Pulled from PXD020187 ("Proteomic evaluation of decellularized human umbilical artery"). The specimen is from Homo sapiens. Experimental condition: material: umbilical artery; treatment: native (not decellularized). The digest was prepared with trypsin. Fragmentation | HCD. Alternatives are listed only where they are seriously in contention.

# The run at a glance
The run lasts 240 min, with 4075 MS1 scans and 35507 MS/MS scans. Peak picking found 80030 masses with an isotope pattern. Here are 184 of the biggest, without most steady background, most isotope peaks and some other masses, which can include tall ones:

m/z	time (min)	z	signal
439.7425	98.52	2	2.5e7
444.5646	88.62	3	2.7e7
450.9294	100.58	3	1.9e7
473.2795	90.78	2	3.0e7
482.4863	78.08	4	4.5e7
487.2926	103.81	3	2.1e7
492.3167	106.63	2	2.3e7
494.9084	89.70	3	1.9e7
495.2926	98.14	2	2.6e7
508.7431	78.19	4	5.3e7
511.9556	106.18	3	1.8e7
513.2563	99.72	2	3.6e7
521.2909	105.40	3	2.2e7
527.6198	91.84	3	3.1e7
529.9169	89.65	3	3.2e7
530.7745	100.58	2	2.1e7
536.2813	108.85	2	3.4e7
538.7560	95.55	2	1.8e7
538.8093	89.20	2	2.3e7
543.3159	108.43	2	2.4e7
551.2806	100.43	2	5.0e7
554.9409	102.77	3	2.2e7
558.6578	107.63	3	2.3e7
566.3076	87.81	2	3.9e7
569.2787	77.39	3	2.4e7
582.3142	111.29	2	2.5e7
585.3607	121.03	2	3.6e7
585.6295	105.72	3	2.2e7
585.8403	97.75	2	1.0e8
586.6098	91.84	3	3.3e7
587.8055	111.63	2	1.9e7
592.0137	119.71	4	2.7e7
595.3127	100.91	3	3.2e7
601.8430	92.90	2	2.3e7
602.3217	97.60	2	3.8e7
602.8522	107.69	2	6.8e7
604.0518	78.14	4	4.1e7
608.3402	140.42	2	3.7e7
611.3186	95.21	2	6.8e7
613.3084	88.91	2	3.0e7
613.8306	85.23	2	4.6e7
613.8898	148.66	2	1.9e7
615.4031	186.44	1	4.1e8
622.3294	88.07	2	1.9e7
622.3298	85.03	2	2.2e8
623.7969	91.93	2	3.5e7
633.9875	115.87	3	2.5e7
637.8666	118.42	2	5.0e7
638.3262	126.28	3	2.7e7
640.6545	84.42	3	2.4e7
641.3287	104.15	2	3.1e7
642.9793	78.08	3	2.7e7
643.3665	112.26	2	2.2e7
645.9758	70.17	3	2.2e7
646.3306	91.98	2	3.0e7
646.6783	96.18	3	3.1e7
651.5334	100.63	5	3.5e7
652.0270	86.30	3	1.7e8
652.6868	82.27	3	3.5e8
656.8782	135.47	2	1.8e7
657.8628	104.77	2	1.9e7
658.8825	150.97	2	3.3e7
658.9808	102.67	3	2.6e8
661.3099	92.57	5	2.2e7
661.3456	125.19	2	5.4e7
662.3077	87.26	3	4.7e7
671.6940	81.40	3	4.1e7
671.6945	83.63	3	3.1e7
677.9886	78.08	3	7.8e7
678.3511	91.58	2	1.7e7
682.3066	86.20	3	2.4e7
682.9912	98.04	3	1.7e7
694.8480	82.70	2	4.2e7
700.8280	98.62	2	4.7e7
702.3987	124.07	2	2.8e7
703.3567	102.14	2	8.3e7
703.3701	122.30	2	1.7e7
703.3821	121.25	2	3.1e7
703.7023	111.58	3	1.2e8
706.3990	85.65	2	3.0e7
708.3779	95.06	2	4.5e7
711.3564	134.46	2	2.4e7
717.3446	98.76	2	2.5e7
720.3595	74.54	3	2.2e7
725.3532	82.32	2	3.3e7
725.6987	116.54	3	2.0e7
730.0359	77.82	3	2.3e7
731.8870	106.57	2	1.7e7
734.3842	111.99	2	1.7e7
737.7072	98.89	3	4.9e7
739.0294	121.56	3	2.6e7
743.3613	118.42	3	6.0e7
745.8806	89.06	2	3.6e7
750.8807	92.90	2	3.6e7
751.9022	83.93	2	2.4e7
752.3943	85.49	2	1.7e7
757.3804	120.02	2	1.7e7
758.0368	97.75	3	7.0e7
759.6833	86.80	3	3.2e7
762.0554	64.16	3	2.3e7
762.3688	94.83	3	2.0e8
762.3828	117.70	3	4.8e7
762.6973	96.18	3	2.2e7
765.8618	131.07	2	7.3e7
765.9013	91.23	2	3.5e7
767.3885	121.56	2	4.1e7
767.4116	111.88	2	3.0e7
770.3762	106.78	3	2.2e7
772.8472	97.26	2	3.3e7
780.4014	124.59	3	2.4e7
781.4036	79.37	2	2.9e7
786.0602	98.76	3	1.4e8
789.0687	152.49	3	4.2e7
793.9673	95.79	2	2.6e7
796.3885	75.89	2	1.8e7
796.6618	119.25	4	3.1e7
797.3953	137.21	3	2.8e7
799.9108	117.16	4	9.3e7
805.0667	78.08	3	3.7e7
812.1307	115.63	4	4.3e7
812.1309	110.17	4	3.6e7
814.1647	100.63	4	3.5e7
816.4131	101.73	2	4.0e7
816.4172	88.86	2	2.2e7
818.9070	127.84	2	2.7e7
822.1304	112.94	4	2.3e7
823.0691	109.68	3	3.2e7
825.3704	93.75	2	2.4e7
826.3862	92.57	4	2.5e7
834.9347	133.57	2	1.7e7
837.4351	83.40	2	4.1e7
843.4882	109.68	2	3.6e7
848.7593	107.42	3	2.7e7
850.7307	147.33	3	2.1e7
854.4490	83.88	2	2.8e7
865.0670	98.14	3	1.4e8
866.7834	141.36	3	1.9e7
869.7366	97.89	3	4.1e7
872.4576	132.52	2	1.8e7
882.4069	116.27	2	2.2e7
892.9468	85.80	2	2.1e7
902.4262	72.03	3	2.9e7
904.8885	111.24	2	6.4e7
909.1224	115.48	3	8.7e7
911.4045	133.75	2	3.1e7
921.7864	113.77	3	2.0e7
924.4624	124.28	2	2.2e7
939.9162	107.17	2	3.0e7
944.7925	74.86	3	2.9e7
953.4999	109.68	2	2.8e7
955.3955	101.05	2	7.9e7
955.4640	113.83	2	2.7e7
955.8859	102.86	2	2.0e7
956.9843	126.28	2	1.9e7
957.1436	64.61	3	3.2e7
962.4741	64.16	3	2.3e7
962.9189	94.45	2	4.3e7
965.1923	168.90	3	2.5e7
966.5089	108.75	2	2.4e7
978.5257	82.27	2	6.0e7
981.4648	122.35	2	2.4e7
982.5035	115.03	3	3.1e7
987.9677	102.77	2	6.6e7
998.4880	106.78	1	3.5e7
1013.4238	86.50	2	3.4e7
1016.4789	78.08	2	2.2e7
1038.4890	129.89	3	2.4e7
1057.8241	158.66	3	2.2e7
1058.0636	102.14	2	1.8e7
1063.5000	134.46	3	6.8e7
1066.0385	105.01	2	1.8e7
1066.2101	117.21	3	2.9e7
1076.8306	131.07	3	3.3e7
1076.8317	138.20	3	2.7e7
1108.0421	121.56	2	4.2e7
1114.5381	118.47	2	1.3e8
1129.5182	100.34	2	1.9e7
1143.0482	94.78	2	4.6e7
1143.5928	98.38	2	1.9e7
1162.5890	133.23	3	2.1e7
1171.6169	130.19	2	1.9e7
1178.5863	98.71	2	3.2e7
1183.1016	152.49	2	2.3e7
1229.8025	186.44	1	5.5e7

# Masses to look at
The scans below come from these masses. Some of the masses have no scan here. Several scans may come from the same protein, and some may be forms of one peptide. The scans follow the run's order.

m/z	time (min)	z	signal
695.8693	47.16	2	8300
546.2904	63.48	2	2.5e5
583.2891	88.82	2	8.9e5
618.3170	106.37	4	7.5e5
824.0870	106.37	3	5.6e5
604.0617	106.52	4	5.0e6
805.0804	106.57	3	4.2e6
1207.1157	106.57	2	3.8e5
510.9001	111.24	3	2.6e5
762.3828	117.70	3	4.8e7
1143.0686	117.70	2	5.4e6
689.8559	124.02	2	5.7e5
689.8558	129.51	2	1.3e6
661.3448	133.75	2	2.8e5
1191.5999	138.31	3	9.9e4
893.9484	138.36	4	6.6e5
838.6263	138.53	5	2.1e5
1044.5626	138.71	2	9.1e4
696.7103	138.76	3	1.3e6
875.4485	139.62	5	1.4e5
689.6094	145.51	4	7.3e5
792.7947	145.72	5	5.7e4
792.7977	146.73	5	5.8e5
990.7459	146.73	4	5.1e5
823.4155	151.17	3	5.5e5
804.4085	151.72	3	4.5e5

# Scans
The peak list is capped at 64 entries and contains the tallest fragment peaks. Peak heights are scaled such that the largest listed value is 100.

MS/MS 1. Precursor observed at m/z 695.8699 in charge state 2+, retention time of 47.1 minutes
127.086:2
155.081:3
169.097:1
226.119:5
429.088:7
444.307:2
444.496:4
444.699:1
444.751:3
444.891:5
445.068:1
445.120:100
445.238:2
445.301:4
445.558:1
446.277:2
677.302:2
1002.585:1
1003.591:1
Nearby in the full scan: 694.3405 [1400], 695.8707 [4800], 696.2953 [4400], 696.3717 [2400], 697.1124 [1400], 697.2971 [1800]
ID: GPAYGLSAEVK[Carbamidomethyl]NK
Probability correct: 0.30
Close rivals: none found
Fragment assignments: 127.086 is a2, 155.081 is b2, 226.119 is b3, 446.277 is y3

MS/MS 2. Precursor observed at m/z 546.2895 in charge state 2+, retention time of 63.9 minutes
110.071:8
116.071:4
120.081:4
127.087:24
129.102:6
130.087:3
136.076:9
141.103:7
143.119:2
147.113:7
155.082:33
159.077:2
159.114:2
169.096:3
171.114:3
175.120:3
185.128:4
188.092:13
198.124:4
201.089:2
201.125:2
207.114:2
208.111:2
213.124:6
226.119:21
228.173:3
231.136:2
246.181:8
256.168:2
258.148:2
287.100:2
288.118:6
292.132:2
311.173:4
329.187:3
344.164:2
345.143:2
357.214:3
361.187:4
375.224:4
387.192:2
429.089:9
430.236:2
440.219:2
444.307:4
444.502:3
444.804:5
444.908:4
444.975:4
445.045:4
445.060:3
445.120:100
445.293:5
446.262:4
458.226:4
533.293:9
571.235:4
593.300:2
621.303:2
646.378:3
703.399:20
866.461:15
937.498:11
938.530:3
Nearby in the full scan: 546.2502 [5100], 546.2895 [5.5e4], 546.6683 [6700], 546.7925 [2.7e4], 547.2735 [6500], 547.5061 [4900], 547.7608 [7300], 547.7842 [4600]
ID: GPAYGLSAEVK
Probability correct: 0.99
Close rivals: none found
Fragment assignments: 127.087 is a2, 129.102 is y1-H2O, 130.087 is y1-NH3, 136.076 is immonium Y, 141.103 is PA-CO internal, 143.119 is GL-CO internal, 147.113 is y1, 155.082 is b2, 159.077 is SA internal, 169.096 is PA internal, 171.114 is GL internal, 198.124 is a3, 201.089 is AE internal, 201.125 is LS internal, 208.111 is b3-H2O, 226.119 is b3, 246.181 is y2, 258.148 is y5-H2O++, 288.118 is SAE internal, 292.132 is AYG internal, 357.214 is y3-H2O, 375.224 is y3, 446.262 is y4, 533.293 is y5, 646.378 is y6, 703.399 is y7, 866.461 is y8, 937.498 is y9

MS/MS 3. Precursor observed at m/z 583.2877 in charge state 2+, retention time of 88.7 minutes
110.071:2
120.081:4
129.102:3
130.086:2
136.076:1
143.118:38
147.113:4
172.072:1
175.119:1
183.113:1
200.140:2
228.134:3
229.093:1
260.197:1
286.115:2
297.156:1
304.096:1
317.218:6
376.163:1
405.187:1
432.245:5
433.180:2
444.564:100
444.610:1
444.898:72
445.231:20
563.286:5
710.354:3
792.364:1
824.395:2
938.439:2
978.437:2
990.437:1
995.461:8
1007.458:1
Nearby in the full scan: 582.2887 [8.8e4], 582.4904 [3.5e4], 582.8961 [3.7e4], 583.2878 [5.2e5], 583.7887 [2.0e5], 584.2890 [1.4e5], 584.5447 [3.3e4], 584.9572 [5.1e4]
ID: [Carbamidomethyl]-IGNNFMDGLK
Probability correct: 0.90
Close rivals: none found
Fragment assignments: 120.081 is immonium F, 129.102 is y1-H2O, 130.086 is y1-NH3, 143.118 is a1, 147.113 is y1, 200.140 is a2, 228.134 is b2, 260.197 is y2, 286.115 is GNN internal, 304.096 is MDG internal, 317.218 is y3, 376.163 is NNF internal, 432.245 is y4, 433.180 is GNNF internal, 563.286 is y5, 710.354 is y6, 824.395 is y7, 938.439 is y8, 978.437 is y9-NH3, 995.461 is y9

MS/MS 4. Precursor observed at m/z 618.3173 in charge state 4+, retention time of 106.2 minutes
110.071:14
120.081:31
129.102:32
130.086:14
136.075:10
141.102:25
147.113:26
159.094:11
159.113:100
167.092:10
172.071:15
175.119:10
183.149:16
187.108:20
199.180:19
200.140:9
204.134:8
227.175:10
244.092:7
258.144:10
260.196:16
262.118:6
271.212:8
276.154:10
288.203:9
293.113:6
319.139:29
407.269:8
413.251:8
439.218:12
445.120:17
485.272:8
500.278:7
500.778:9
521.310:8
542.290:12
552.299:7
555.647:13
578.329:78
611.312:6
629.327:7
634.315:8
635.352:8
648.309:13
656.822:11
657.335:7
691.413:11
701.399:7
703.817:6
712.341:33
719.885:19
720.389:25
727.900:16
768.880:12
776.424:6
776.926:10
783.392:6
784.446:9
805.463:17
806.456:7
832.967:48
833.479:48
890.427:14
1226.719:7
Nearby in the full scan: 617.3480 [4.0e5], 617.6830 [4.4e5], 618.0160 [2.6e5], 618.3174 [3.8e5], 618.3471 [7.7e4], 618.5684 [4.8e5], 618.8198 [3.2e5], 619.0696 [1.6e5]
ID: unassigned

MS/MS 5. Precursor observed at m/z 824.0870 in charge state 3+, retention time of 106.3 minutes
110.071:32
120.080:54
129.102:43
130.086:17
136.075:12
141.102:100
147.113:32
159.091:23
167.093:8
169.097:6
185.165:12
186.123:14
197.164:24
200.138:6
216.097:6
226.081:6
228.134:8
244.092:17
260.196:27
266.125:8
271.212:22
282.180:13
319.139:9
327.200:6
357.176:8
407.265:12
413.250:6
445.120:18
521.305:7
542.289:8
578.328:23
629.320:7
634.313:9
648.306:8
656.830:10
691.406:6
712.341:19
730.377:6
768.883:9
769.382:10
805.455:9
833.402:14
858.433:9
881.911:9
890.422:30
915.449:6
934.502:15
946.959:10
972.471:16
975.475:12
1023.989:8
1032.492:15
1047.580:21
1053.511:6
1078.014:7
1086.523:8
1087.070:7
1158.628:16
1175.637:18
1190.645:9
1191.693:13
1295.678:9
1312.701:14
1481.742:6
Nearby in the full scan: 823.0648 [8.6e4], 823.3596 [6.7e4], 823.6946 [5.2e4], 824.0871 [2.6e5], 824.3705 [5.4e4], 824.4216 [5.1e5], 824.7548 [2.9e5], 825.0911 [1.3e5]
ID: [Carbamidomethyl]-KINESTQNWHQLENIGNFIK
Probability correct: 0.70
Close rivals: K[Carbamidomethyl]INESTQNWHQLENIGNFIK 0.20
Fragment assignments for the first candidate: 110.071 is immonium H, 120.080 is immonium F, 129.102 is y1-H2O, 130.086 is y1-NH3, 141.102 is b2-H2O++, 147.113 is y1, 159.091 is immonium W, 186.123 is b1, 200.138 is IN-CO internal, 216.097 is NE-CO internal, 226.081 is NE-H2O internal, 228.134 is IN internal, 244.092 is NE internal, 260.196 is y2, 266.125 is HQ internal, 271.212 is a2, 282.180 is b2-NH3, 319.139 is GNF internal, 357.176 is b6-NH3++, 407.265 is y3, 413.250 is b3, 521.305 is y4, 542.289 is b4, 578.328 is y5, 629.320 is b5, 648.306 is b10++, 691.406 is y6, 712.341 is b11++, 730.377 is b6, 768.883 is b12++, 769.382 is b12++ isotope, 805.455 is y7, 833.402 is b13++, 858.433 is b7, 881.911 is b14-NH3++, 890.422 is b14++, 934.502 is y8, 946.959 is b15++, 972.471 is b8, 975.475 is b16++, 1023.989 is b17-NH3++, 1032.492 is b17++, 1047.580 is y9, 1078.014 is y18-NH3++, 1086.523 is y18++, 1175.637 is y10, 1295.678 is y11-NH3, 1312.701 is y11, 1481.742 is y12-NH3

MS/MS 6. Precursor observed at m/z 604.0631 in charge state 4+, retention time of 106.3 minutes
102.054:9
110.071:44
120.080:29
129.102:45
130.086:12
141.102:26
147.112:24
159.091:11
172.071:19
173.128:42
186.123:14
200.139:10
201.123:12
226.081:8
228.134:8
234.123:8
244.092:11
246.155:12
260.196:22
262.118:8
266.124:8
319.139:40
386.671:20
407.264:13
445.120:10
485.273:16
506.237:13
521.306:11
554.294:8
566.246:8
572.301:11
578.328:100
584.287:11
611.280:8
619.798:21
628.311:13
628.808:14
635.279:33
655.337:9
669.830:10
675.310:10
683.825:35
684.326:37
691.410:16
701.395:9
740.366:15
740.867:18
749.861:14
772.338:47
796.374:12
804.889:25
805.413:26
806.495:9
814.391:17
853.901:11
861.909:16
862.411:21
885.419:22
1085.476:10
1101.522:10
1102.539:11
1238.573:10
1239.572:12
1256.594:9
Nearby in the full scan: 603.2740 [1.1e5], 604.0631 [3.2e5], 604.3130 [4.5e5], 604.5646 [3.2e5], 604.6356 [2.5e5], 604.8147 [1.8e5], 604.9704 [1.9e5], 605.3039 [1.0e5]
ID: KINESTQNWHQLENIGNFIK
Probability correct: 0.99
Close rivals: none found
Fragment assignments: 102.054 is immonium E, 110.071 is immonium H, 120.080 is immonium F, 129.102 is y1-H2O, 130.086 is y1-NH3, 147.112 is y1, 159.091 is immonium W, 172.071 is GN internal, 200.139 is IN-CO internal, 226.081 is NE-H2O internal, 228.134 is IN internal, 234.123 is NF-CO internal, 244.092 is NE internal, 260.196 is y2, 262.118 is NF internal, 266.124 is HQ internal, 319.139 is GNF internal, 407.264 is y3, 485.273 is b4, 521.306 is y4, 554.294 is b5-H2O, 566.246 is QNWH internal, 572.301 is b5, 578.328 is y5, 611.280 is b10-NH3++, 619.798 is b10++, 655.337 is b6-H2O, 675.310 is b11-NH3++, 683.825 is b11++, 684.326 is b11++ isotope, 691.410 is y6, 740.366 is b12++, 740.867 is b12++ isotope, 796.374 is b13-NH3++, 804.889 is b13++, 861.909 is b14++, 862.411 is b14++ isotope, 1101.522 is b9

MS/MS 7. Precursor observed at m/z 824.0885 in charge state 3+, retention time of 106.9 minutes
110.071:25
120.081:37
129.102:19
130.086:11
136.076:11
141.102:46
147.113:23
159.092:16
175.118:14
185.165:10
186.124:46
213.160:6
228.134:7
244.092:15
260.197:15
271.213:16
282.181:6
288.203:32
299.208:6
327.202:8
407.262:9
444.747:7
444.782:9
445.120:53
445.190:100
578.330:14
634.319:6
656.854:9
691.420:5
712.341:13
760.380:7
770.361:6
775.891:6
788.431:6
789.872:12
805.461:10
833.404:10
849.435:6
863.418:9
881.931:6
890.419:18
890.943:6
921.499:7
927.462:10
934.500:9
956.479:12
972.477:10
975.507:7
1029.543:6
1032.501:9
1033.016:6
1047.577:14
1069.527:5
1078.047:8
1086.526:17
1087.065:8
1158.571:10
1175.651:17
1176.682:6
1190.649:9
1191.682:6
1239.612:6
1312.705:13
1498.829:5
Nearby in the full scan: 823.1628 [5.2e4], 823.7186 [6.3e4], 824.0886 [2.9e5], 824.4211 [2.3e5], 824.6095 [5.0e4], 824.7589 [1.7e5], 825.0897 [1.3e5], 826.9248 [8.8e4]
Relative to scan 6, the neutral mass is about 57.02 Da heavier. Shared peaks include scan 6's y1, y2, y3, y5 and y6. Moved by the same mass, divided by the ion's charge: scan 6's b11++ to 712.341, b13++ to 833.404, b14++ to 890.419.
ID: K[Carbamidomethyl]INESTQNWHQLENIGNFIK
Probability correct: 0.50
Close rivals: [Carbamidomethyl]-KINESTQNWHQLENIGNFIK 0.40
Fragment assignments for the first candidate: 110.071 is immonium H, 120.081 is immonium F, 129.102 is y1-H2O, 130.086 is y1-NH3, 141.102 is b2-H2O++, 147.113 is y1, 159.092 is immonium W, 228.134 is IN internal, 244.092 is NE internal, 260.197 is y2, 271.213 is a2, 282.181 is b2-NH3, 299.208 is b2, 407.262 is y3, 578.330 is y5, 656.854 is y11++, 691.420 is y6, 712.341 is b11++, 788.431 is y7-NH3, 805.461 is y7, 833.404 is b13++, 890.419 is b14++, 934.500 is y8, 956.479 is y16-NH3++, 972.477 is b8, 1032.501 is b17++, 1047.577 is y9, 1086.526 is y18++, 1175.651 is y10, 1312.705 is y11

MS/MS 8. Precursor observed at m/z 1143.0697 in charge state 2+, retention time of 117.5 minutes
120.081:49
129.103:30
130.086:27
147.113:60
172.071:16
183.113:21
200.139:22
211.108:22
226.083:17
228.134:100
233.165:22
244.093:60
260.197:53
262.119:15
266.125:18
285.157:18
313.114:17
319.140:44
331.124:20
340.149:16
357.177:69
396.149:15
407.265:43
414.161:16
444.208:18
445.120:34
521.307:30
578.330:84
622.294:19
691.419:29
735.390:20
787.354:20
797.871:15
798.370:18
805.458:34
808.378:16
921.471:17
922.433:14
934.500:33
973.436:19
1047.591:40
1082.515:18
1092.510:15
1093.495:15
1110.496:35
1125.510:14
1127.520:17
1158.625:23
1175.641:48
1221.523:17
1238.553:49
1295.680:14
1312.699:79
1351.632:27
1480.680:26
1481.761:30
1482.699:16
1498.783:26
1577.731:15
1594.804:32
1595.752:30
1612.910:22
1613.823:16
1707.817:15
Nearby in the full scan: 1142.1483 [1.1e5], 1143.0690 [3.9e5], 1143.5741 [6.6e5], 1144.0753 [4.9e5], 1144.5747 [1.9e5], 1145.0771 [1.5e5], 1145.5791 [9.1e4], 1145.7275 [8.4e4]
Compared with scan 6, the neutral mass is about 128.10 Da lighter. Recurring here: that scan's y1, y2, y3, y4, y5 and y6. Shifted by that mass, divided by the ion's charge: that scan's b4 to 357.177 (b3 here), b5 to 444.208 (b4 here), b9 to 973.436 (b8 here), b14++ to 797.871 (b13++ here).
ID: INESTQNWHQLENIGNFIK
Probability correct: 0.99
Close rivals: none found
Fragment assignments: 120.081 is immonium F, 129.103 is y1-H2O, 130.086 is y1-NH3, 147.113 is y1, 172.071 is GN internal, 200.139 is a2, 211.108 is b2-NH3, 226.083 is NE-H2O internal, 228.134 is b2, 244.093 is NE internal, 260.197 is y2, 262.119 is NF internal, 266.125 is HQ internal, 285.157 is NIG internal, 313.114 is NES-H2O internal, 319.140 is GNF internal, 331.124 is NES internal, 340.149 is b3-NH3, 357.177 is b3, 407.265 is y3, 444.208 is b4, 521.307 is y4, 578.330 is y5, 691.419 is y6, 787.354 is b7, 797.871 is b13++, 798.370 is b13++ isotope, 805.458 is y7, 921.471 is y15++, 934.500 is y8, 973.436 is b8, 1047.591 is y9, 1110.496 is b9, 1158.625 is y10-NH3, 1175.641 is y10, 1221.523 is b10-NH3, 1238.553 is b10, 1295.680 is y11-NH3, 1312.699 is y11, 1351.632 is b11, 1480.680 is b12, 1481.761 is y12-NH3, 1498.783 is y12, 1594.804 is y13-H2O, 1707.817 is b14

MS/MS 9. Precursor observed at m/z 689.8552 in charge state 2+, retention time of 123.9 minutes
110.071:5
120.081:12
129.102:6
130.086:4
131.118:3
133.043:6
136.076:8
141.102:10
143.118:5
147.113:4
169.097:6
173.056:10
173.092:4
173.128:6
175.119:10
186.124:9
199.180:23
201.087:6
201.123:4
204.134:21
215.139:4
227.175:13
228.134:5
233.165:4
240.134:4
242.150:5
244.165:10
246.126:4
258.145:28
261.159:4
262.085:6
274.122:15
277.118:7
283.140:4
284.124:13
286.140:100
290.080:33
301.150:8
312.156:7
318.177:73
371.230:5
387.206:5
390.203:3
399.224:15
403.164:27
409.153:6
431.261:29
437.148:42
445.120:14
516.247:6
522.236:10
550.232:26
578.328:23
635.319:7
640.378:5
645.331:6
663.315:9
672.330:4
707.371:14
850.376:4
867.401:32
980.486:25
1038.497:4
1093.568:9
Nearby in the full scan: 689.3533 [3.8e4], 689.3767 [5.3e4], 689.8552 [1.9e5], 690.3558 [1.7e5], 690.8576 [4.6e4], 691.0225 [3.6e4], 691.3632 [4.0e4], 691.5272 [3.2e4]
ID: unknown

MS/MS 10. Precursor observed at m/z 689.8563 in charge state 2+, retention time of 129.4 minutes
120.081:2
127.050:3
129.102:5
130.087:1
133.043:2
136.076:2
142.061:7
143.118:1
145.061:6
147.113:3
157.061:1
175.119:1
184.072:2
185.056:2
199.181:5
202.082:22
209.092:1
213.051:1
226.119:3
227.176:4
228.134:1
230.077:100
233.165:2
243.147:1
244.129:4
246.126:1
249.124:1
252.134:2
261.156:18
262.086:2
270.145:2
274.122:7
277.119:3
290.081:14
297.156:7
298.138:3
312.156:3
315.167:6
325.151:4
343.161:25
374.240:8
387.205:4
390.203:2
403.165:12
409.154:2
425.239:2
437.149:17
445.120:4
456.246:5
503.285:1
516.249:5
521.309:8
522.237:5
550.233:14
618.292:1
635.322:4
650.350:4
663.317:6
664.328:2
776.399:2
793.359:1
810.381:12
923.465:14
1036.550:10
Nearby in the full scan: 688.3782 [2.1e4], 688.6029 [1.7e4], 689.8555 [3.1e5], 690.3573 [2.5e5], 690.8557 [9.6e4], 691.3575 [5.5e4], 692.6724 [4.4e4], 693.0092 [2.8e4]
ID: [Carbamidomethyl]-DGIILC[Carbamidomethyl]EFINK
Probability correct: 0.70
Close rivals: none found
Fragment assignments: 120.081 is immonium F, 129.102 is y1-H2O, 130.087 is y1-NH3, 133.043 is immonium C(cam), 145.061 is a1, 147.113 is y1, 199.181 is II-CO internal, 202.082 is a2, 227.176 is II internal, 228.134 is IN internal, 230.077 is b2, 243.147 is y2-H2O, 244.129 is y2-NH3, 246.126 is LC[Carbamidomethyl]-CO internal, 249.124 is EF-CO internal, 261.156 is y2, 262.086 is C[Carbamidomethyl]E-CO internal, 274.122 is LC[Carbamidomethyl] internal, 277.119 is EF internal, 290.081 is C[Carbamidomethyl]E internal, 315.167 is a3, 325.151 is b3-H2O, 343.161 is b3, 374.240 is y3, 387.205 is ILC[Carbamidomethyl] internal, 390.203 is EFI internal, 403.165 is LC[Carbamidomethyl]E internal, 437.149 is C[Carbamidomethyl]EF internal, 456.246 is b4, 516.249 is ILC[Carbamidomethyl]E internal, 521.309 is y4, 550.233 is LC[Carbamidomethyl]EF internal, 650.350 is y5, 793.359 is y6-NH3, 810.381 is y6, 923.465 is y7, 1036.550 is y8

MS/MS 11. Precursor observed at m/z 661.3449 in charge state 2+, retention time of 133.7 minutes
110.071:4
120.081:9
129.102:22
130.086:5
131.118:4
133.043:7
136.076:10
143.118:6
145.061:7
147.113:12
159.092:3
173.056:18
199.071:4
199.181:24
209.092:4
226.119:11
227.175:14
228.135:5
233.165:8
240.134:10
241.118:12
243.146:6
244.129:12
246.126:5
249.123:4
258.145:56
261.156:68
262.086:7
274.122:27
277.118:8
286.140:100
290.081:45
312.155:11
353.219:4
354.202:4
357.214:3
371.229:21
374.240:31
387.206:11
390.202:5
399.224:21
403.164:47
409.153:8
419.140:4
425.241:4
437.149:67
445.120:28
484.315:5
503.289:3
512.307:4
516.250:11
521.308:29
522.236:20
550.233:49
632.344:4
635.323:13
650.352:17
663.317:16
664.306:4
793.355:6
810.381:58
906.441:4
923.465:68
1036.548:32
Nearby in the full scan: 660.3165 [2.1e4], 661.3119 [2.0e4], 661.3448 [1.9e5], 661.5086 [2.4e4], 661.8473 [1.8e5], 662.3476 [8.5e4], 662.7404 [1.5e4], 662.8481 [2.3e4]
ID: DGIILC[Carbamidomethyl]EFINK
Probability correct: 0.99
Close rivals: none found
Fragment assignments: 120.081 is immonium F, 129.102 is y1-H2O, 130.086 is y1-NH3, 133.043 is immonium C(cam), 145.061 is a2, 147.113 is y1, 173.056 is b2, 199.181 is II-CO internal, 227.175 is II internal, 228.135 is IN internal, 243.146 is y2-H2O, 244.129 is y2-NH3, 246.126 is LC[Carbamidomethyl]-CO internal, 249.123 is EF-CO internal, 258.145 is a3, 261.156 is y2, 262.086 is C[Carbamidomethyl]E-CO internal, 274.122 is LC[Carbamidomethyl] internal, 277.118 is EF internal, 286.140 is b3, 290.081 is C[Carbamidomethyl]E internal, 357.214 is y3-NH3, 371.229 is a4, 374.240 is y3, 387.206 is ILC[Carbamidomethyl] internal, 390.202 is EFI internal, 399.224 is b4, 403.164 is LC[Carbamidomethyl]E internal, 419.140 is C[Carbamidomethyl]EF-H2O internal, 437.149 is C[Carbamidomethyl]EF internal, 484.315 is a5, 512.307 is b5, 516.250 is ILC[Carbamidomethyl]E internal, 521.308 is y4, 550.233 is LC[Carbamidomethyl]EF internal, 632.344 is y5-H2O, 650.352 is y5, 793.355 is y6-NH3, 810.381 is y6, 906.441 is y7-NH3, 923.465 is y7, 1036.548 is y8

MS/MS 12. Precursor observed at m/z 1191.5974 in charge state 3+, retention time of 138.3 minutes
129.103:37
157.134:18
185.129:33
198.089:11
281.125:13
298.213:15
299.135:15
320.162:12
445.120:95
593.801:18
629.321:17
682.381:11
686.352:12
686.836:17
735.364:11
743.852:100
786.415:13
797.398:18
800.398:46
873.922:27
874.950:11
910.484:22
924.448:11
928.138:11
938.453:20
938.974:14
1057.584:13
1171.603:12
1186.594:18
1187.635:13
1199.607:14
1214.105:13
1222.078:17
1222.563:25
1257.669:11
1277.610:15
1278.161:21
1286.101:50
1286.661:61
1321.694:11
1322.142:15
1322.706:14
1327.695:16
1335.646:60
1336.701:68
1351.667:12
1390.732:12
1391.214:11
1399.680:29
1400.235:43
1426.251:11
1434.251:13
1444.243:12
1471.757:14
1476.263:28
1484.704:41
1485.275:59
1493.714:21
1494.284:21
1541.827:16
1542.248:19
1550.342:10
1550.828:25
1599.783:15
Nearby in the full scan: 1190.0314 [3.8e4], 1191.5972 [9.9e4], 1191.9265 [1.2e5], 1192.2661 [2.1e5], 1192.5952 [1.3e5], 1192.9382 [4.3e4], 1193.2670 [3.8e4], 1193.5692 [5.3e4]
ID: YGVKPHDIFEANDLFENTNHTQVQSTLLALAS
Probability correct: 0.99
Close rivals: none found
Fragment assignments: 298.213 is LLA internal, 320.162 is b3, 593.801 is b10++, 629.321 is b11++, 682.381 is b6, 686.352 is b12++, 743.852 is b13++, 797.398 is b7, 800.398 is b14++, 873.922 is b15++, 910.484 is b8, 938.453 is b16++, 1186.594 is b10, 1222.078 is b21++, 1277.610 is b22-NH3++, 1286.101 is b22++, 1335.646 is b23++, 1399.680 is b24++, 1484.704 is b26-H2O++, 1493.714 is b26++, 1599.783 is b14

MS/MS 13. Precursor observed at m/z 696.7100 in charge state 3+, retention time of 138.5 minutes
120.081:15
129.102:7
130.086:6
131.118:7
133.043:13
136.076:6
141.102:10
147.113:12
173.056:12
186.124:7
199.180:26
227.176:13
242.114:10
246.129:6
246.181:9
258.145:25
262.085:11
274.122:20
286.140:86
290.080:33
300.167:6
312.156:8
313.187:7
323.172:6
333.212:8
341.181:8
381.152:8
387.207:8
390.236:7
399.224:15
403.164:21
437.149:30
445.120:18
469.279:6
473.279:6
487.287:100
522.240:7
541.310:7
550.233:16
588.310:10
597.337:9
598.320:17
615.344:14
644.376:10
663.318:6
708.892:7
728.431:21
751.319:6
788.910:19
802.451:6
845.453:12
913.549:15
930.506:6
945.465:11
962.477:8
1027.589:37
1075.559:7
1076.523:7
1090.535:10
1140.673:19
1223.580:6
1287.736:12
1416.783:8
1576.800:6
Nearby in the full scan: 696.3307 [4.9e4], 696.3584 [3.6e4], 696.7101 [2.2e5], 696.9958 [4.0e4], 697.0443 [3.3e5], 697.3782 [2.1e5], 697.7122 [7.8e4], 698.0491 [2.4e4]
Compared with scan 11, the neutral mass is about 766.43 Da heavier. The peaks in common include that scan's b2, b3, b4 and y1. Moved by the same mass: scan 11's y2 to 1027.589 (y9 here), y3 to 1140.673 (y10 here), y4 to 1287.736 (y11 here), y5 to 1416.783 (y12 here), y6 to 1576.800 (y13 here).
ID: DGIILC[Carbamidomethyl]EFINK[Carbamidomethyl]LQPGSVK
Probability correct: 0.90
Close rivals: none found
Fragment assignments: 120.081 is immonium F, 129.102 is y1-H2O, 130.086 is y1-NH3, 133.043 is immonium C(cam), 147.113 is y1, 173.056 is b2, 199.180 is II-CO internal, 227.176 is II internal, 242.114 is PGS internal, 246.129 is LC[Carbamidomethyl]-CO internal, 246.181 is y2, 258.145 is a3, 262.085 is C[Carbamidomethyl]E-CO internal, 274.122 is LC[Carbamidomethyl] internal, 286.140 is b3, 290.080 is C[Carbamidomethyl]E internal, 300.167 is NK[Carbamidomethyl] internal, 333.212 is y3, 341.181 is PGSV internal, 387.207 is ILC[Carbamidomethyl] internal, 390.236 is y4, 399.224 is b4, 403.164 is LC[Carbamidomethyl]E internal, 437.149 is C[Carbamidomethyl]EF internal, 469.279 is y5-H2O, 487.287 is y5, 541.310 is NK[Carbamidomethyl]LQ internal, 550.233 is LC[Carbamidomethyl]EF internal, 597.337 is y6-H2O, 598.320 is y6-NH3, 615.344 is y6, 644.376 is y11++, 708.892 is y12++, 728.431 is y7, 788.910 is y13++, 845.453 is y14++, 913.549 is y8, 1027.589 is y9, 1140.673 is y10, 1287.736 is y11, 1416.783 is y12, 1576.800 is y13

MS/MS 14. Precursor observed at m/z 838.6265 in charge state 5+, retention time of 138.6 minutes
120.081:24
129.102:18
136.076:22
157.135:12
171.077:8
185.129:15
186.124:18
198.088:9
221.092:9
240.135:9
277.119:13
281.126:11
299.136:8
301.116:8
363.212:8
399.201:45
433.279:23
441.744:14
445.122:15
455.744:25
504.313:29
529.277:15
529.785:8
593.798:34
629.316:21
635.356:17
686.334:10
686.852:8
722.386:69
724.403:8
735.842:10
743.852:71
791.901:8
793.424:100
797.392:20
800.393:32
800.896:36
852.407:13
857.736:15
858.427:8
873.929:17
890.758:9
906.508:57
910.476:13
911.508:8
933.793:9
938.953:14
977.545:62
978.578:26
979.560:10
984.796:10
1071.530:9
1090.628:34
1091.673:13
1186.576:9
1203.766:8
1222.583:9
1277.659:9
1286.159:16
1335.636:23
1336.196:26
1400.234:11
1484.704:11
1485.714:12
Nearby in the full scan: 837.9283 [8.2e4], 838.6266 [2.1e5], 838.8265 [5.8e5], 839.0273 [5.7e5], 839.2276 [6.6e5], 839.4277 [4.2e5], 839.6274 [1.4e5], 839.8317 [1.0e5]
Relative to scan 12, the neutral mass is about 616.33 Da heavier. The peaks in common include scan 12's b7, b8, b10++, b11++, b13++, b14++, b15++ and b23++.
ID: YGVKPHDIFEANDLFENTNHTQVQSTLLALASMAK[Carbamidomethyl]TK
Probability correct: 0.70
Close rivals: none found
Fragment assignments: 120.081 is immonium F, 129.102 is y1-H2O, 136.076 is immonium Y, 157.135 is LA-CO internal, 185.129 is LA internal, 221.092 is b2, 277.119 is FE internal, 301.116 is AND internal, 363.212 is KPH internal, 399.201 is b7++, 433.279 is y3, 455.744 is b8++, 504.313 is y4, 529.277 is b9++, 593.798 is b10++, 629.316 is b11++, 635.356 is y5, 686.334 is b12++, 722.386 is y6, 743.852 is b13++, 793.424 is y7, 797.392 is b7, 800.393 is b14++, 800.896 is b14++ isotope, 857.736 is b22+++, 873.929 is b15++, 890.758 is b23+++, 906.508 is y8, 910.476 is b8, 977.545 is y9, 1071.530 is b28+++, 1090.628 is y10, 1335.636 is b23++, 1484.704 is b26-H2O++

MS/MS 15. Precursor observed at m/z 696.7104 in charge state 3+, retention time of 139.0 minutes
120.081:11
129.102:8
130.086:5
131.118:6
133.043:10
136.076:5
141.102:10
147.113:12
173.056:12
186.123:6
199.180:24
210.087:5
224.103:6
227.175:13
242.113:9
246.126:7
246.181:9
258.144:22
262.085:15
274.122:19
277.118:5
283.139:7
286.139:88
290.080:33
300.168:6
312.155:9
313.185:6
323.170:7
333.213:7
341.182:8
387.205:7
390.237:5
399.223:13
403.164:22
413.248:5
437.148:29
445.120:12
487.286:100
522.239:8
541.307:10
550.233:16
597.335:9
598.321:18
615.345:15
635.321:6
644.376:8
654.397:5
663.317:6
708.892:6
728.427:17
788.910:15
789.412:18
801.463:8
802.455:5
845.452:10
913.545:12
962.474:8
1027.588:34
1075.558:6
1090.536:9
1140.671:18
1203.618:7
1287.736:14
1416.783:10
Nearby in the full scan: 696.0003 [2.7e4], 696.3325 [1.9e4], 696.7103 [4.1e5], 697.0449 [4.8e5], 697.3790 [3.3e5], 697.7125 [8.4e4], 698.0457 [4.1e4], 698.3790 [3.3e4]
The same precursor as scan 13. Recurring here: that scan's y9, y10, y11, y11++, y12, y12++, y13++ and y14++.
ID: DGIILC[Carbamidomethyl]EFINK[Carbamidomethyl]LQPGSVK
Probability correct: 0.90
Close rivals: none found
Fragment assignments: 120.081 is immonium F, 129.102 is y1-H2O, 130.086 is y1-NH3, 133.043 is immonium C(cam), 147.113 is y1, 173.056 is b2, 199.180 is II-CO internal, 224.103 is PGS-H2O internal, 227.175 is II internal, 242.113 is PGS internal, 246.126 is LC[Carbamidomethyl]-CO internal, 246.181 is y2, 258.144 is a3, 262.085 is C[Carbamidomethyl]E-CO internal, 274.122 is LC[Carbamidomethyl] internal, 277.118 is EF internal, 283.139 is QPG internal, 286.139 is b3, 290.080 is C[Carbamidomethyl]E internal, 300.168 is NK[Carbamidomethyl] internal, 333.213 is y3, 341.182 is PGSV internal, 387.205 is ILC[Carbamidomethyl] internal, 390.237 is y4, 399.223 is b4, 403.164 is LC[Carbamidomethyl]E internal, 413.248 is INK[Carbamidomethyl] internal, 437.148 is C[Carbamidomethyl]EF internal, 487.286 is y5, 541.307 is NK[Carbamidomethyl]LQ internal, 550.233 is LC[Carbamidomethyl]EF internal, 597.335 is y6-H2O, 598.321 is y6-NH3, 615.345 is y6, 644.376 is y11++, 708.892 is y12++, 728.427 is y7, 788.910 is y13++, 789.412 is y13++ isotope, 845.452 is y14++, 913.545 is y8, 1027.588 is y9, 1140.671 is y10, 1287.736 is y11, 1416.783 is y12

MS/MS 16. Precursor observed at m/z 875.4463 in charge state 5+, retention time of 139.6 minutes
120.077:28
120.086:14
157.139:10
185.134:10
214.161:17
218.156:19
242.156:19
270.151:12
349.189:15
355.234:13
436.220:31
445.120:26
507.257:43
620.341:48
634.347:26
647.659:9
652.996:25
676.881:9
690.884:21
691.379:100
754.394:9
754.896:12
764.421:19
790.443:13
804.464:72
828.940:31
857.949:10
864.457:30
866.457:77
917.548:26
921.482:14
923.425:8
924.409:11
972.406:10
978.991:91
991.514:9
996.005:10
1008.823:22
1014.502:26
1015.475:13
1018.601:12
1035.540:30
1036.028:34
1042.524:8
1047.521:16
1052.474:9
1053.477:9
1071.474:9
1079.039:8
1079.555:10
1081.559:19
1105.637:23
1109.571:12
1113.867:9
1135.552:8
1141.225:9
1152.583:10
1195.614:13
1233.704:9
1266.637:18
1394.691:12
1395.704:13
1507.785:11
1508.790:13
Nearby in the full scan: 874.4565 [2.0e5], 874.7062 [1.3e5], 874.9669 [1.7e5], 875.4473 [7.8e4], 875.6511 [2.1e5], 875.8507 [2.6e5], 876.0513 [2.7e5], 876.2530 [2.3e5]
ID: AITK[Carbamidomethyl]YGVKPHDIFEANDLFENTNHTQVQSTLLALASMAK
Probability correct: 0.25
Close rivals: [Carbamidomethyl]-AITKYGVKPHDIFEANDLFENTNHTQVQSTLLALASMAK 0.05
Fragment assignments for the first candidate: 349.189 is y3, 436.220 is y4, 507.257 is y5, 620.341 is y6, 634.347 is b5, 652.996 is b17+++, 690.884 is b12++, 691.379 is b6, 764.421 is b13++, 790.443 is b7, 804.464 is y8, 828.940 is b14++, 864.457 is b15++, 917.548 is y9, 921.482 is b16++, 978.991 is b17++, 1014.502 is b26+++, 1018.601 is y10, 1035.540 is b18++, 1047.521 is b27+++, 1079.039 is y20++, 1105.637 is y11, 1152.583 is y21++, 1233.704 is y12, 1266.637 is y23++

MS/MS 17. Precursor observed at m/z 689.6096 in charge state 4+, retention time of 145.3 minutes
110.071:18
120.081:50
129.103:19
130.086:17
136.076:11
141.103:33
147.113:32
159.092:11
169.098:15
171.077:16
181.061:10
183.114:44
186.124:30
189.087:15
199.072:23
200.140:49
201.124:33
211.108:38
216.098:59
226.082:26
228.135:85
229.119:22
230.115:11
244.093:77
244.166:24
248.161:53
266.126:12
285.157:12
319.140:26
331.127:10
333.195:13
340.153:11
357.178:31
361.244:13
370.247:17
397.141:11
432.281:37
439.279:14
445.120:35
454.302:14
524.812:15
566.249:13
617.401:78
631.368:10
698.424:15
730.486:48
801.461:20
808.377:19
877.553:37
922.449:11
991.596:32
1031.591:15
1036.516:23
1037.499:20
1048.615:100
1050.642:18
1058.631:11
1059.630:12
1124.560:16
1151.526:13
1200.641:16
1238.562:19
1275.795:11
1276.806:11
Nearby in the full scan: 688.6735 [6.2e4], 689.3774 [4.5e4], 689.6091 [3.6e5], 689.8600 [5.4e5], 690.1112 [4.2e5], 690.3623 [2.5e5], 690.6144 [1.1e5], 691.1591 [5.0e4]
Relative to scan 8, this peptide measures about 470.28 Da heavier. Recurring here: that scan's b2, b3, b10 and y1. Moved by the same mass: scan 8's y2 to 730.486 (y6 here), y3 to 877.553 (y7 here), y4 to 991.596 (y8 here), y5 to 1048.615 (y9 here).
ID: INESTQNWHQLENIGNFIK[Carbamidomethyl]AITK
Probability correct: 0.90
Close rivals: none found
Fragment assignments: 110.071 is immonium H, 120.081 is immonium F, 129.103 is y1-H2O, 130.086 is y1-NH3, 147.113 is y1, 159.092 is immonium W, 171.077 is ST-H2O internal, 189.087 is ST internal, 200.140 is a2, 211.108 is b2-NH3, 216.098 is NE-CO internal, 226.082 is NE-H2O internal, 228.135 is b2, 230.115 is TQ internal, 244.093 is NE internal, 244.166 is y6+++, 248.161 is y2, 266.126 is HQ internal, 285.157 is NIG internal, 319.140 is GNF internal, 331.127 is NES internal, 340.153 is b3-NH3, 357.178 is b3, 361.244 is y3, 370.247 is IK[Carbamidomethyl]A internal, 432.281 is y4, 439.279 is y7++, 524.812 is y9++, 566.249 is QNWH internal, 617.401 is y5, 730.486 is y6, 877.553 is y7, 991.596 is y8, 1031.591 is y9-NH3, 1048.615 is y9, 1238.562 is b10

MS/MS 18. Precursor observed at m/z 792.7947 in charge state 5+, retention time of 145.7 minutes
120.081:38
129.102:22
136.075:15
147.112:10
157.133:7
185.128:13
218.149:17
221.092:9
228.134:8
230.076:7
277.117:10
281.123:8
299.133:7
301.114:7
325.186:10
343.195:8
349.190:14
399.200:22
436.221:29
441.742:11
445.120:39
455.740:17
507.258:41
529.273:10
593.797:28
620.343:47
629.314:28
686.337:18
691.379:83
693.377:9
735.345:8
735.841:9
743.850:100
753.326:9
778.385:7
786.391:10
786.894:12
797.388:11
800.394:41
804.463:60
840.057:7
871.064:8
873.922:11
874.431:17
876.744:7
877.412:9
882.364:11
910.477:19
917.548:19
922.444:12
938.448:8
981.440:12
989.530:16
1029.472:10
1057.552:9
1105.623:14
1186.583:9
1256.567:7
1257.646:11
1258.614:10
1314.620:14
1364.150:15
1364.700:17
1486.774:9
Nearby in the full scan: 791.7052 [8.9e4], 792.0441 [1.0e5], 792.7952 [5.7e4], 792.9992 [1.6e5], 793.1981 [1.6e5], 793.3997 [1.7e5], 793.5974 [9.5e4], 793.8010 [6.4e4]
ID: unidentified

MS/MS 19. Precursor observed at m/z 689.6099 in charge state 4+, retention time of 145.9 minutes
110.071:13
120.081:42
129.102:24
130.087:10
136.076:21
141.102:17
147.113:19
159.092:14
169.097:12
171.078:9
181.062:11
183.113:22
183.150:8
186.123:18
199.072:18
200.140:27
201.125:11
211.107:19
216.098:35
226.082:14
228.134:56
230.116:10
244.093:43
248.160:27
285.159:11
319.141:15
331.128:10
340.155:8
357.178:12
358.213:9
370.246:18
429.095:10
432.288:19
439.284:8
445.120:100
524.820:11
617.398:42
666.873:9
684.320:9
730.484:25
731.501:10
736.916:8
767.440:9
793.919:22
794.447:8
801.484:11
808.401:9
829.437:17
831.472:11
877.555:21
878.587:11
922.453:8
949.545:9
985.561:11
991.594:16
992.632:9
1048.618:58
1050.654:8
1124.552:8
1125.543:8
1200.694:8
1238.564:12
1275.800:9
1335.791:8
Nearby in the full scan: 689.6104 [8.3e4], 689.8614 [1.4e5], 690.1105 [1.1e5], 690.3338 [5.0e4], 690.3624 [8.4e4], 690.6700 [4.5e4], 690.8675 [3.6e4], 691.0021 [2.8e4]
Same precursor as scan 17. Shared peaks include that scan's y4, y5, y6, y7, y7++, y8, y9 and y9++.
ID: INESTQNWHQLENIGNFIK[Carbamidomethyl]AITK
Probability correct: 0.90
Close rivals: none found
Fragment assignments: 110.071 is immonium H, 120.081 is immonium F, 129.102 is y1-H2O, 130.087 is y1-NH3, 147.113 is y1, 159.092 is immonium W, 200.140 is a2, 211.107 is b2-NH3, 216.098 is NE-CO internal, 226.082 is NE-H2O internal, 228.134 is b2, 230.116 is TQ internal, 244.093 is NE internal, 248.160 is y2, 285.159 is NIG internal, 319.141 is GNF internal, 331.128 is NES internal, 340.155 is b3-NH3, 357.178 is b3, 370.246 is IK[Carbamidomethyl]A internal, 432.288 is y4, 439.284 is y7++, 524.820 is y9++, 617.398 is y5, 730.484 is y6, 877.555 is y7, 991.594 is y8, 1048.618 is y9, 1238.564 is b10

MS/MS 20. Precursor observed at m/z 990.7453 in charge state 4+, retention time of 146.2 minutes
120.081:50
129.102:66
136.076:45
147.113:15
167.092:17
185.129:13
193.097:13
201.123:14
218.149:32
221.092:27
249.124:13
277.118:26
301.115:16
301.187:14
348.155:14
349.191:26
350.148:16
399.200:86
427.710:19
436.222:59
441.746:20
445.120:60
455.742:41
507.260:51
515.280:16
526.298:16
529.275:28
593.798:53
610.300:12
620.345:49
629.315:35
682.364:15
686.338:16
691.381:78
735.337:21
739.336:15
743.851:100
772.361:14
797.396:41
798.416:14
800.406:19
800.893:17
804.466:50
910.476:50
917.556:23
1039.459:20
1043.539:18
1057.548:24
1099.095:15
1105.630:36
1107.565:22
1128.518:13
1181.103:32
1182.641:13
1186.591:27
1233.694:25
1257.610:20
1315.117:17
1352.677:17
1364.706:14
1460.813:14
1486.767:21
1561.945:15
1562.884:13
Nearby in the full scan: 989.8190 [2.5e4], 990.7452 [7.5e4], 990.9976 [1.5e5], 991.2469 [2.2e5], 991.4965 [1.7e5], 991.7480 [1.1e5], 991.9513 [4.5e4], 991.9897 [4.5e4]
ID: no confident match

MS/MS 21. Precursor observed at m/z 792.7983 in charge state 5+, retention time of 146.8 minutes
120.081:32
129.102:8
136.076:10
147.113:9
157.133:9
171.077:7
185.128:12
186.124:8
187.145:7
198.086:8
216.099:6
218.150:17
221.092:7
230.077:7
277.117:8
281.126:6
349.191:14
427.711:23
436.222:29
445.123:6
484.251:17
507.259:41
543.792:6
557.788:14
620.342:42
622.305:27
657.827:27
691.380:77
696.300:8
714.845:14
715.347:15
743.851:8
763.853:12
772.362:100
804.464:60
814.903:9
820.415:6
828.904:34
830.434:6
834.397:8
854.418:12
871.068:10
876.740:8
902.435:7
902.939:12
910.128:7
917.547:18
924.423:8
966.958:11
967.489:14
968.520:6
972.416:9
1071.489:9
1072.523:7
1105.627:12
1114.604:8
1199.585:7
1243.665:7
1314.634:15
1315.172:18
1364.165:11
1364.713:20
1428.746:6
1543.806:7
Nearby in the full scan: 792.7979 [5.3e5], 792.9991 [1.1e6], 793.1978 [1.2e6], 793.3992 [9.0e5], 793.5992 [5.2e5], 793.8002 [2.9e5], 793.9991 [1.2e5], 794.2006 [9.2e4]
ID: YGVK[Carbamidomethyl]PHDIFEANDLFENTNHTQVQSTLLALASMAK
Probability correct: 0.40
Close rivals: YGVKPH[Carbamidomethyl]DIFEANDLFENTNHTQVQSTLLALASMAK 0.25
Fragment assignments for the first candidate: 120.081 is immonium F, 129.102 is y1-H2O, 136.076 is immonium Y, 147.113 is y1, 157.133 is LA-CO internal, 185.128 is LA internal, 198.086 is NT-H2O internal, 216.099 is NT internal, 218.150 is y2, 221.092 is b2, 230.077 is ND internal, 277.117 is FE internal, 349.191 is y3, 427.711 is b7++, 436.222 is y4, 484.251 is b8++, 507.259 is y5, 557.788 is b9++, 620.342 is y6, 622.305 is b10++, 657.827 is b11++, 691.380 is y7, 714.845 is b12++, 715.347 is b12++ isotope, 763.853 is b13-NH3++, 772.362 is b13++, 804.464 is y8, 828.904 is b14++, 854.418 is b7, 876.740 is b22+++, 902.435 is b15++, 902.939 is b15++ isotope, 917.547 is y9, 966.958 is b16++, 1105.627 is y11

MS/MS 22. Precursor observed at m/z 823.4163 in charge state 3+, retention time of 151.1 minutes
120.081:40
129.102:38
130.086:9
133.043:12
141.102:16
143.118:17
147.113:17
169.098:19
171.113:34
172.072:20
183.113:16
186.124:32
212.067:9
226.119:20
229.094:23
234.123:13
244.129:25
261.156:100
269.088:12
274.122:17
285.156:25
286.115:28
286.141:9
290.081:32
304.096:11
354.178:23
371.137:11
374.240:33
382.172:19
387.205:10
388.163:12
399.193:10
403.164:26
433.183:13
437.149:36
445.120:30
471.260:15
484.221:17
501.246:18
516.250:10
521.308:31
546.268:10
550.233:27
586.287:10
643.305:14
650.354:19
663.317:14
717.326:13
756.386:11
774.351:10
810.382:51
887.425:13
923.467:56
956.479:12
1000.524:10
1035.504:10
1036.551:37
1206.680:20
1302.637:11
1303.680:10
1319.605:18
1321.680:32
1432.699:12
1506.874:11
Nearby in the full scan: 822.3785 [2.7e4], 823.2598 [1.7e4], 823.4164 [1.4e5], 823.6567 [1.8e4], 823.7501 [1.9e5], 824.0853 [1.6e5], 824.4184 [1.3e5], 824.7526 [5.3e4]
Compared with scan 11, the neutral mass is about 1146.55 Da heavier. Recurring here: that scan's y1, y2, y3, y4, y5, y6, y7 and y8. Moved by the same mass: scan 11's b2 to 1319.605 (b12 here), b3 to 1432.699 (b13 here).
ID: IGNNFMDGLK[Carbamidomethyl]DGIILC[Carbamidomethyl]EFINK
Probability correct: 0.65
Close rivals: none found
Fragment assignments: 120.081 is immonium F, 129.102 is y1-H2O, 130.086 is y1-NH3, 133.043 is immonium C(cam), 143.118 is a2, 147.113 is y1, 171.113 is b2, 172.072 is GN internal, 229.094 is NN internal, 244.129 is y2-NH3, 261.156 is y2, 274.122 is LC[Carbamidomethyl] internal, 285.156 is b3, 286.115 is GNN internal, 286.141 is DGL internal, 290.081 is C[Carbamidomethyl]E internal, 304.096 is MDG internal, 374.240 is y3, 382.172 is b4-NH3, 387.205 is ILC[Carbamidomethyl] internal, 403.164 is LC[Carbamidomethyl]E internal, 433.183 is GNNF internal, 437.149 is C[Carbamidomethyl]EF internal, 471.260 is DGLK[Carbamidomethyl] internal, 516.250 is ILC[Carbamidomethyl]E internal, 521.308 is y4, 546.268 is b5, 550.233 is LC[Carbamidomethyl]EF internal, 650.354 is y5, 810.382 is y6, 923.467 is y7, 1036.551 is y8, 1303.680 is y11-H2O, 1319.605 is b12, 1321.680 is y11, 1432.699 is b13

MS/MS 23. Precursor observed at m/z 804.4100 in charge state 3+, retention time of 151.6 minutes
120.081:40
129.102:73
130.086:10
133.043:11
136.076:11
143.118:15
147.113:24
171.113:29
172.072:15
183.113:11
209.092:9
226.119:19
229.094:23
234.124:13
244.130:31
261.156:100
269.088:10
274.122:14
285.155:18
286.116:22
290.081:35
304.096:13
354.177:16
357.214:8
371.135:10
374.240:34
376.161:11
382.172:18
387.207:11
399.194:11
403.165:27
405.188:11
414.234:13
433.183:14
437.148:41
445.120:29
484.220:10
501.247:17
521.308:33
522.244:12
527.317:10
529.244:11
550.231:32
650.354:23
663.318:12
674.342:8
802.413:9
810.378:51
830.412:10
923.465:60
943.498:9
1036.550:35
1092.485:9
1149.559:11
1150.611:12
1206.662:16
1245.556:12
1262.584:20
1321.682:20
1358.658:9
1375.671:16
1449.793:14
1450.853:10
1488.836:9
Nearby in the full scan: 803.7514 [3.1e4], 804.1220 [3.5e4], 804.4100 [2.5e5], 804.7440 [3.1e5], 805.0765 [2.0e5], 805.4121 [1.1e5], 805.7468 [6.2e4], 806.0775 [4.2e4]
Against scan 11, this peptide measures about 1089.53 Da heavier. The peaks in common include that scan's y1, y2, y3, y4, y5, y6, y7 and y8. Shifted by that mass: that scan's b2 to 1262.584 (b12 here), b3 to 1375.671 (b13 here).
ID: IGNNFMDGLKDGIILC[Carbamidomethyl]EFINK
Probability correct: 0.99
Close rivals: none found
Fragment assignments: 120.081 is immonium F, 129.102 is y1-H2O, 130.086 is y1-NH3, 133.043 is immonium C(cam), 143.118 is a2, 147.113 is y1, 171.113 is b2, 172.072 is GN internal, 229.094 is NN internal, 244.130 is y2-NH3, 261.156 is y2, 274.122 is LC[Carbamidomethyl] internal, 285.155 is b3, 286.116 is GNN internal, 290.081 is C[Carbamidomethyl]E internal, 304.096 is MDG internal, 357.214 is y3-NH3, 374.240 is y3, 376.161 is NNF internal, 382.172 is b4-NH3, 387.207 is ILC[Carbamidomethyl] internal, 399.194 is b4, 403.165 is LC[Carbamidomethyl]E internal, 414.234 is DGLK internal, 433.183 is GNNF internal, 437.148 is C[Carbamidomethyl]EF internal, 521.308 is y4, 529.244 is b5-NH3, 550.231 is LC[Carbamidomethyl]EF internal, 650.354 is y5, 810.378 is y6, 923.465 is y7, 1036.550 is y8, 1149.559 is y20++, 1206.662 is y10, 1245.556 is b12-NH3, 1262.584 is b12, 1321.682 is y11, 1375.671 is b13

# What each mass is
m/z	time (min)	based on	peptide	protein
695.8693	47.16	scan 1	GPAYGLSAEVK[Carbamidomethyl]NK (only a guess)	CNN1, if the peptide is right
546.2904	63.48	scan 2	GPAYGLSAEVK	CNN1
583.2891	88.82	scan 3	[Carbamidomethyl]-IGNNFMDGLK	CNN1
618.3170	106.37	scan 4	not assigned	-
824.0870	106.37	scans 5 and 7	[Carbamidomethyl]-KINESTQNWHQLENIGNFIK (site uncertain)	CNN1
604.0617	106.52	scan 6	KINESTQNWHQLENIGNFIK	CNN1
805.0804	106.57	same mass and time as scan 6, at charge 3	KINESTQNWHQLENIGNFIK	CNN1
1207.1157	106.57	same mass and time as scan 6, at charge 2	KINESTQNWHQLENIGNFIK	CNN1
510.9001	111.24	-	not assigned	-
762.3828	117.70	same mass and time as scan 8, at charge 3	INESTQNWHQLENIGNFIK	CNN1
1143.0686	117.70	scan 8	INESTQNWHQLENIGNFIK	CNN1
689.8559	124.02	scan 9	not assigned	-
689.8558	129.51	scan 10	[Carbamidomethyl]-DGIILC[Carbamidomethyl]EFINK (uncertain)	CNN1, if the peptide is right
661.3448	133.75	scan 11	DGIILC[Carbamidomethyl]EFINK	CNN1
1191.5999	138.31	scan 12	YGVKPHDIFEANDLFENTNHTQVQSTLLALAS	CNN1
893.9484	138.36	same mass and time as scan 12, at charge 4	YGVKPHDIFEANDLFENTNHTQVQSTLLALAS	CNN1
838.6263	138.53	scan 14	YGVKPHDIFEANDLFENTNHTQVQSTLLALASMAK[Carbamidomethyl]TK (uncertain)	CNN1, if the peptide is right
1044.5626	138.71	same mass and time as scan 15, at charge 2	DGIILC[Carbamidomethyl]EFINK[Carbamidomethyl]LQPGSVK	CNN1
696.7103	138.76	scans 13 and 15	DGIILC[Carbamidomethyl]EFINK[Carbamidomethyl]LQPGSVK	CNN1
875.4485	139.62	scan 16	AITK[Carbamidomethyl]YGVKPHDIFEANDLFENTNHTQVQSTLLALASMAK (only a guess)	CNN1, if the peptide is right
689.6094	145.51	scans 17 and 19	INESTQNWHQLENIGNFIK[Carbamidomethyl]AITK	CNN1
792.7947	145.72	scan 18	not assigned	-
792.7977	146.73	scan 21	YGVK[Carbamidomethyl]PHDIFEANDLFENTNHTQVQSTLLALASMAK (only a guess)	CNN1, if the peptide is right
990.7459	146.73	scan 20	not assigned	-
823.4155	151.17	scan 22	IGNNFMDGLK[Carbamidomethyl]DGIILC[Carbamidomethyl]EFINK (uncertain)	CNN1, if the peptide is right
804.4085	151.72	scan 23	IGNNFMDGLKDGIILC[Carbamidomethyl]EFINK	CNN1

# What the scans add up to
- Scans 2, 3, 5, 6, 7, 8, 11, 12, 13, 15, 17, 19 and 23: 9 peptides of Calponin-1 (CNN1, P51911). These scans cover residues 9-19 and 46-129 of its 297 residues. Scans 1, 10, 14, 16, 21 and 22 may belong here too.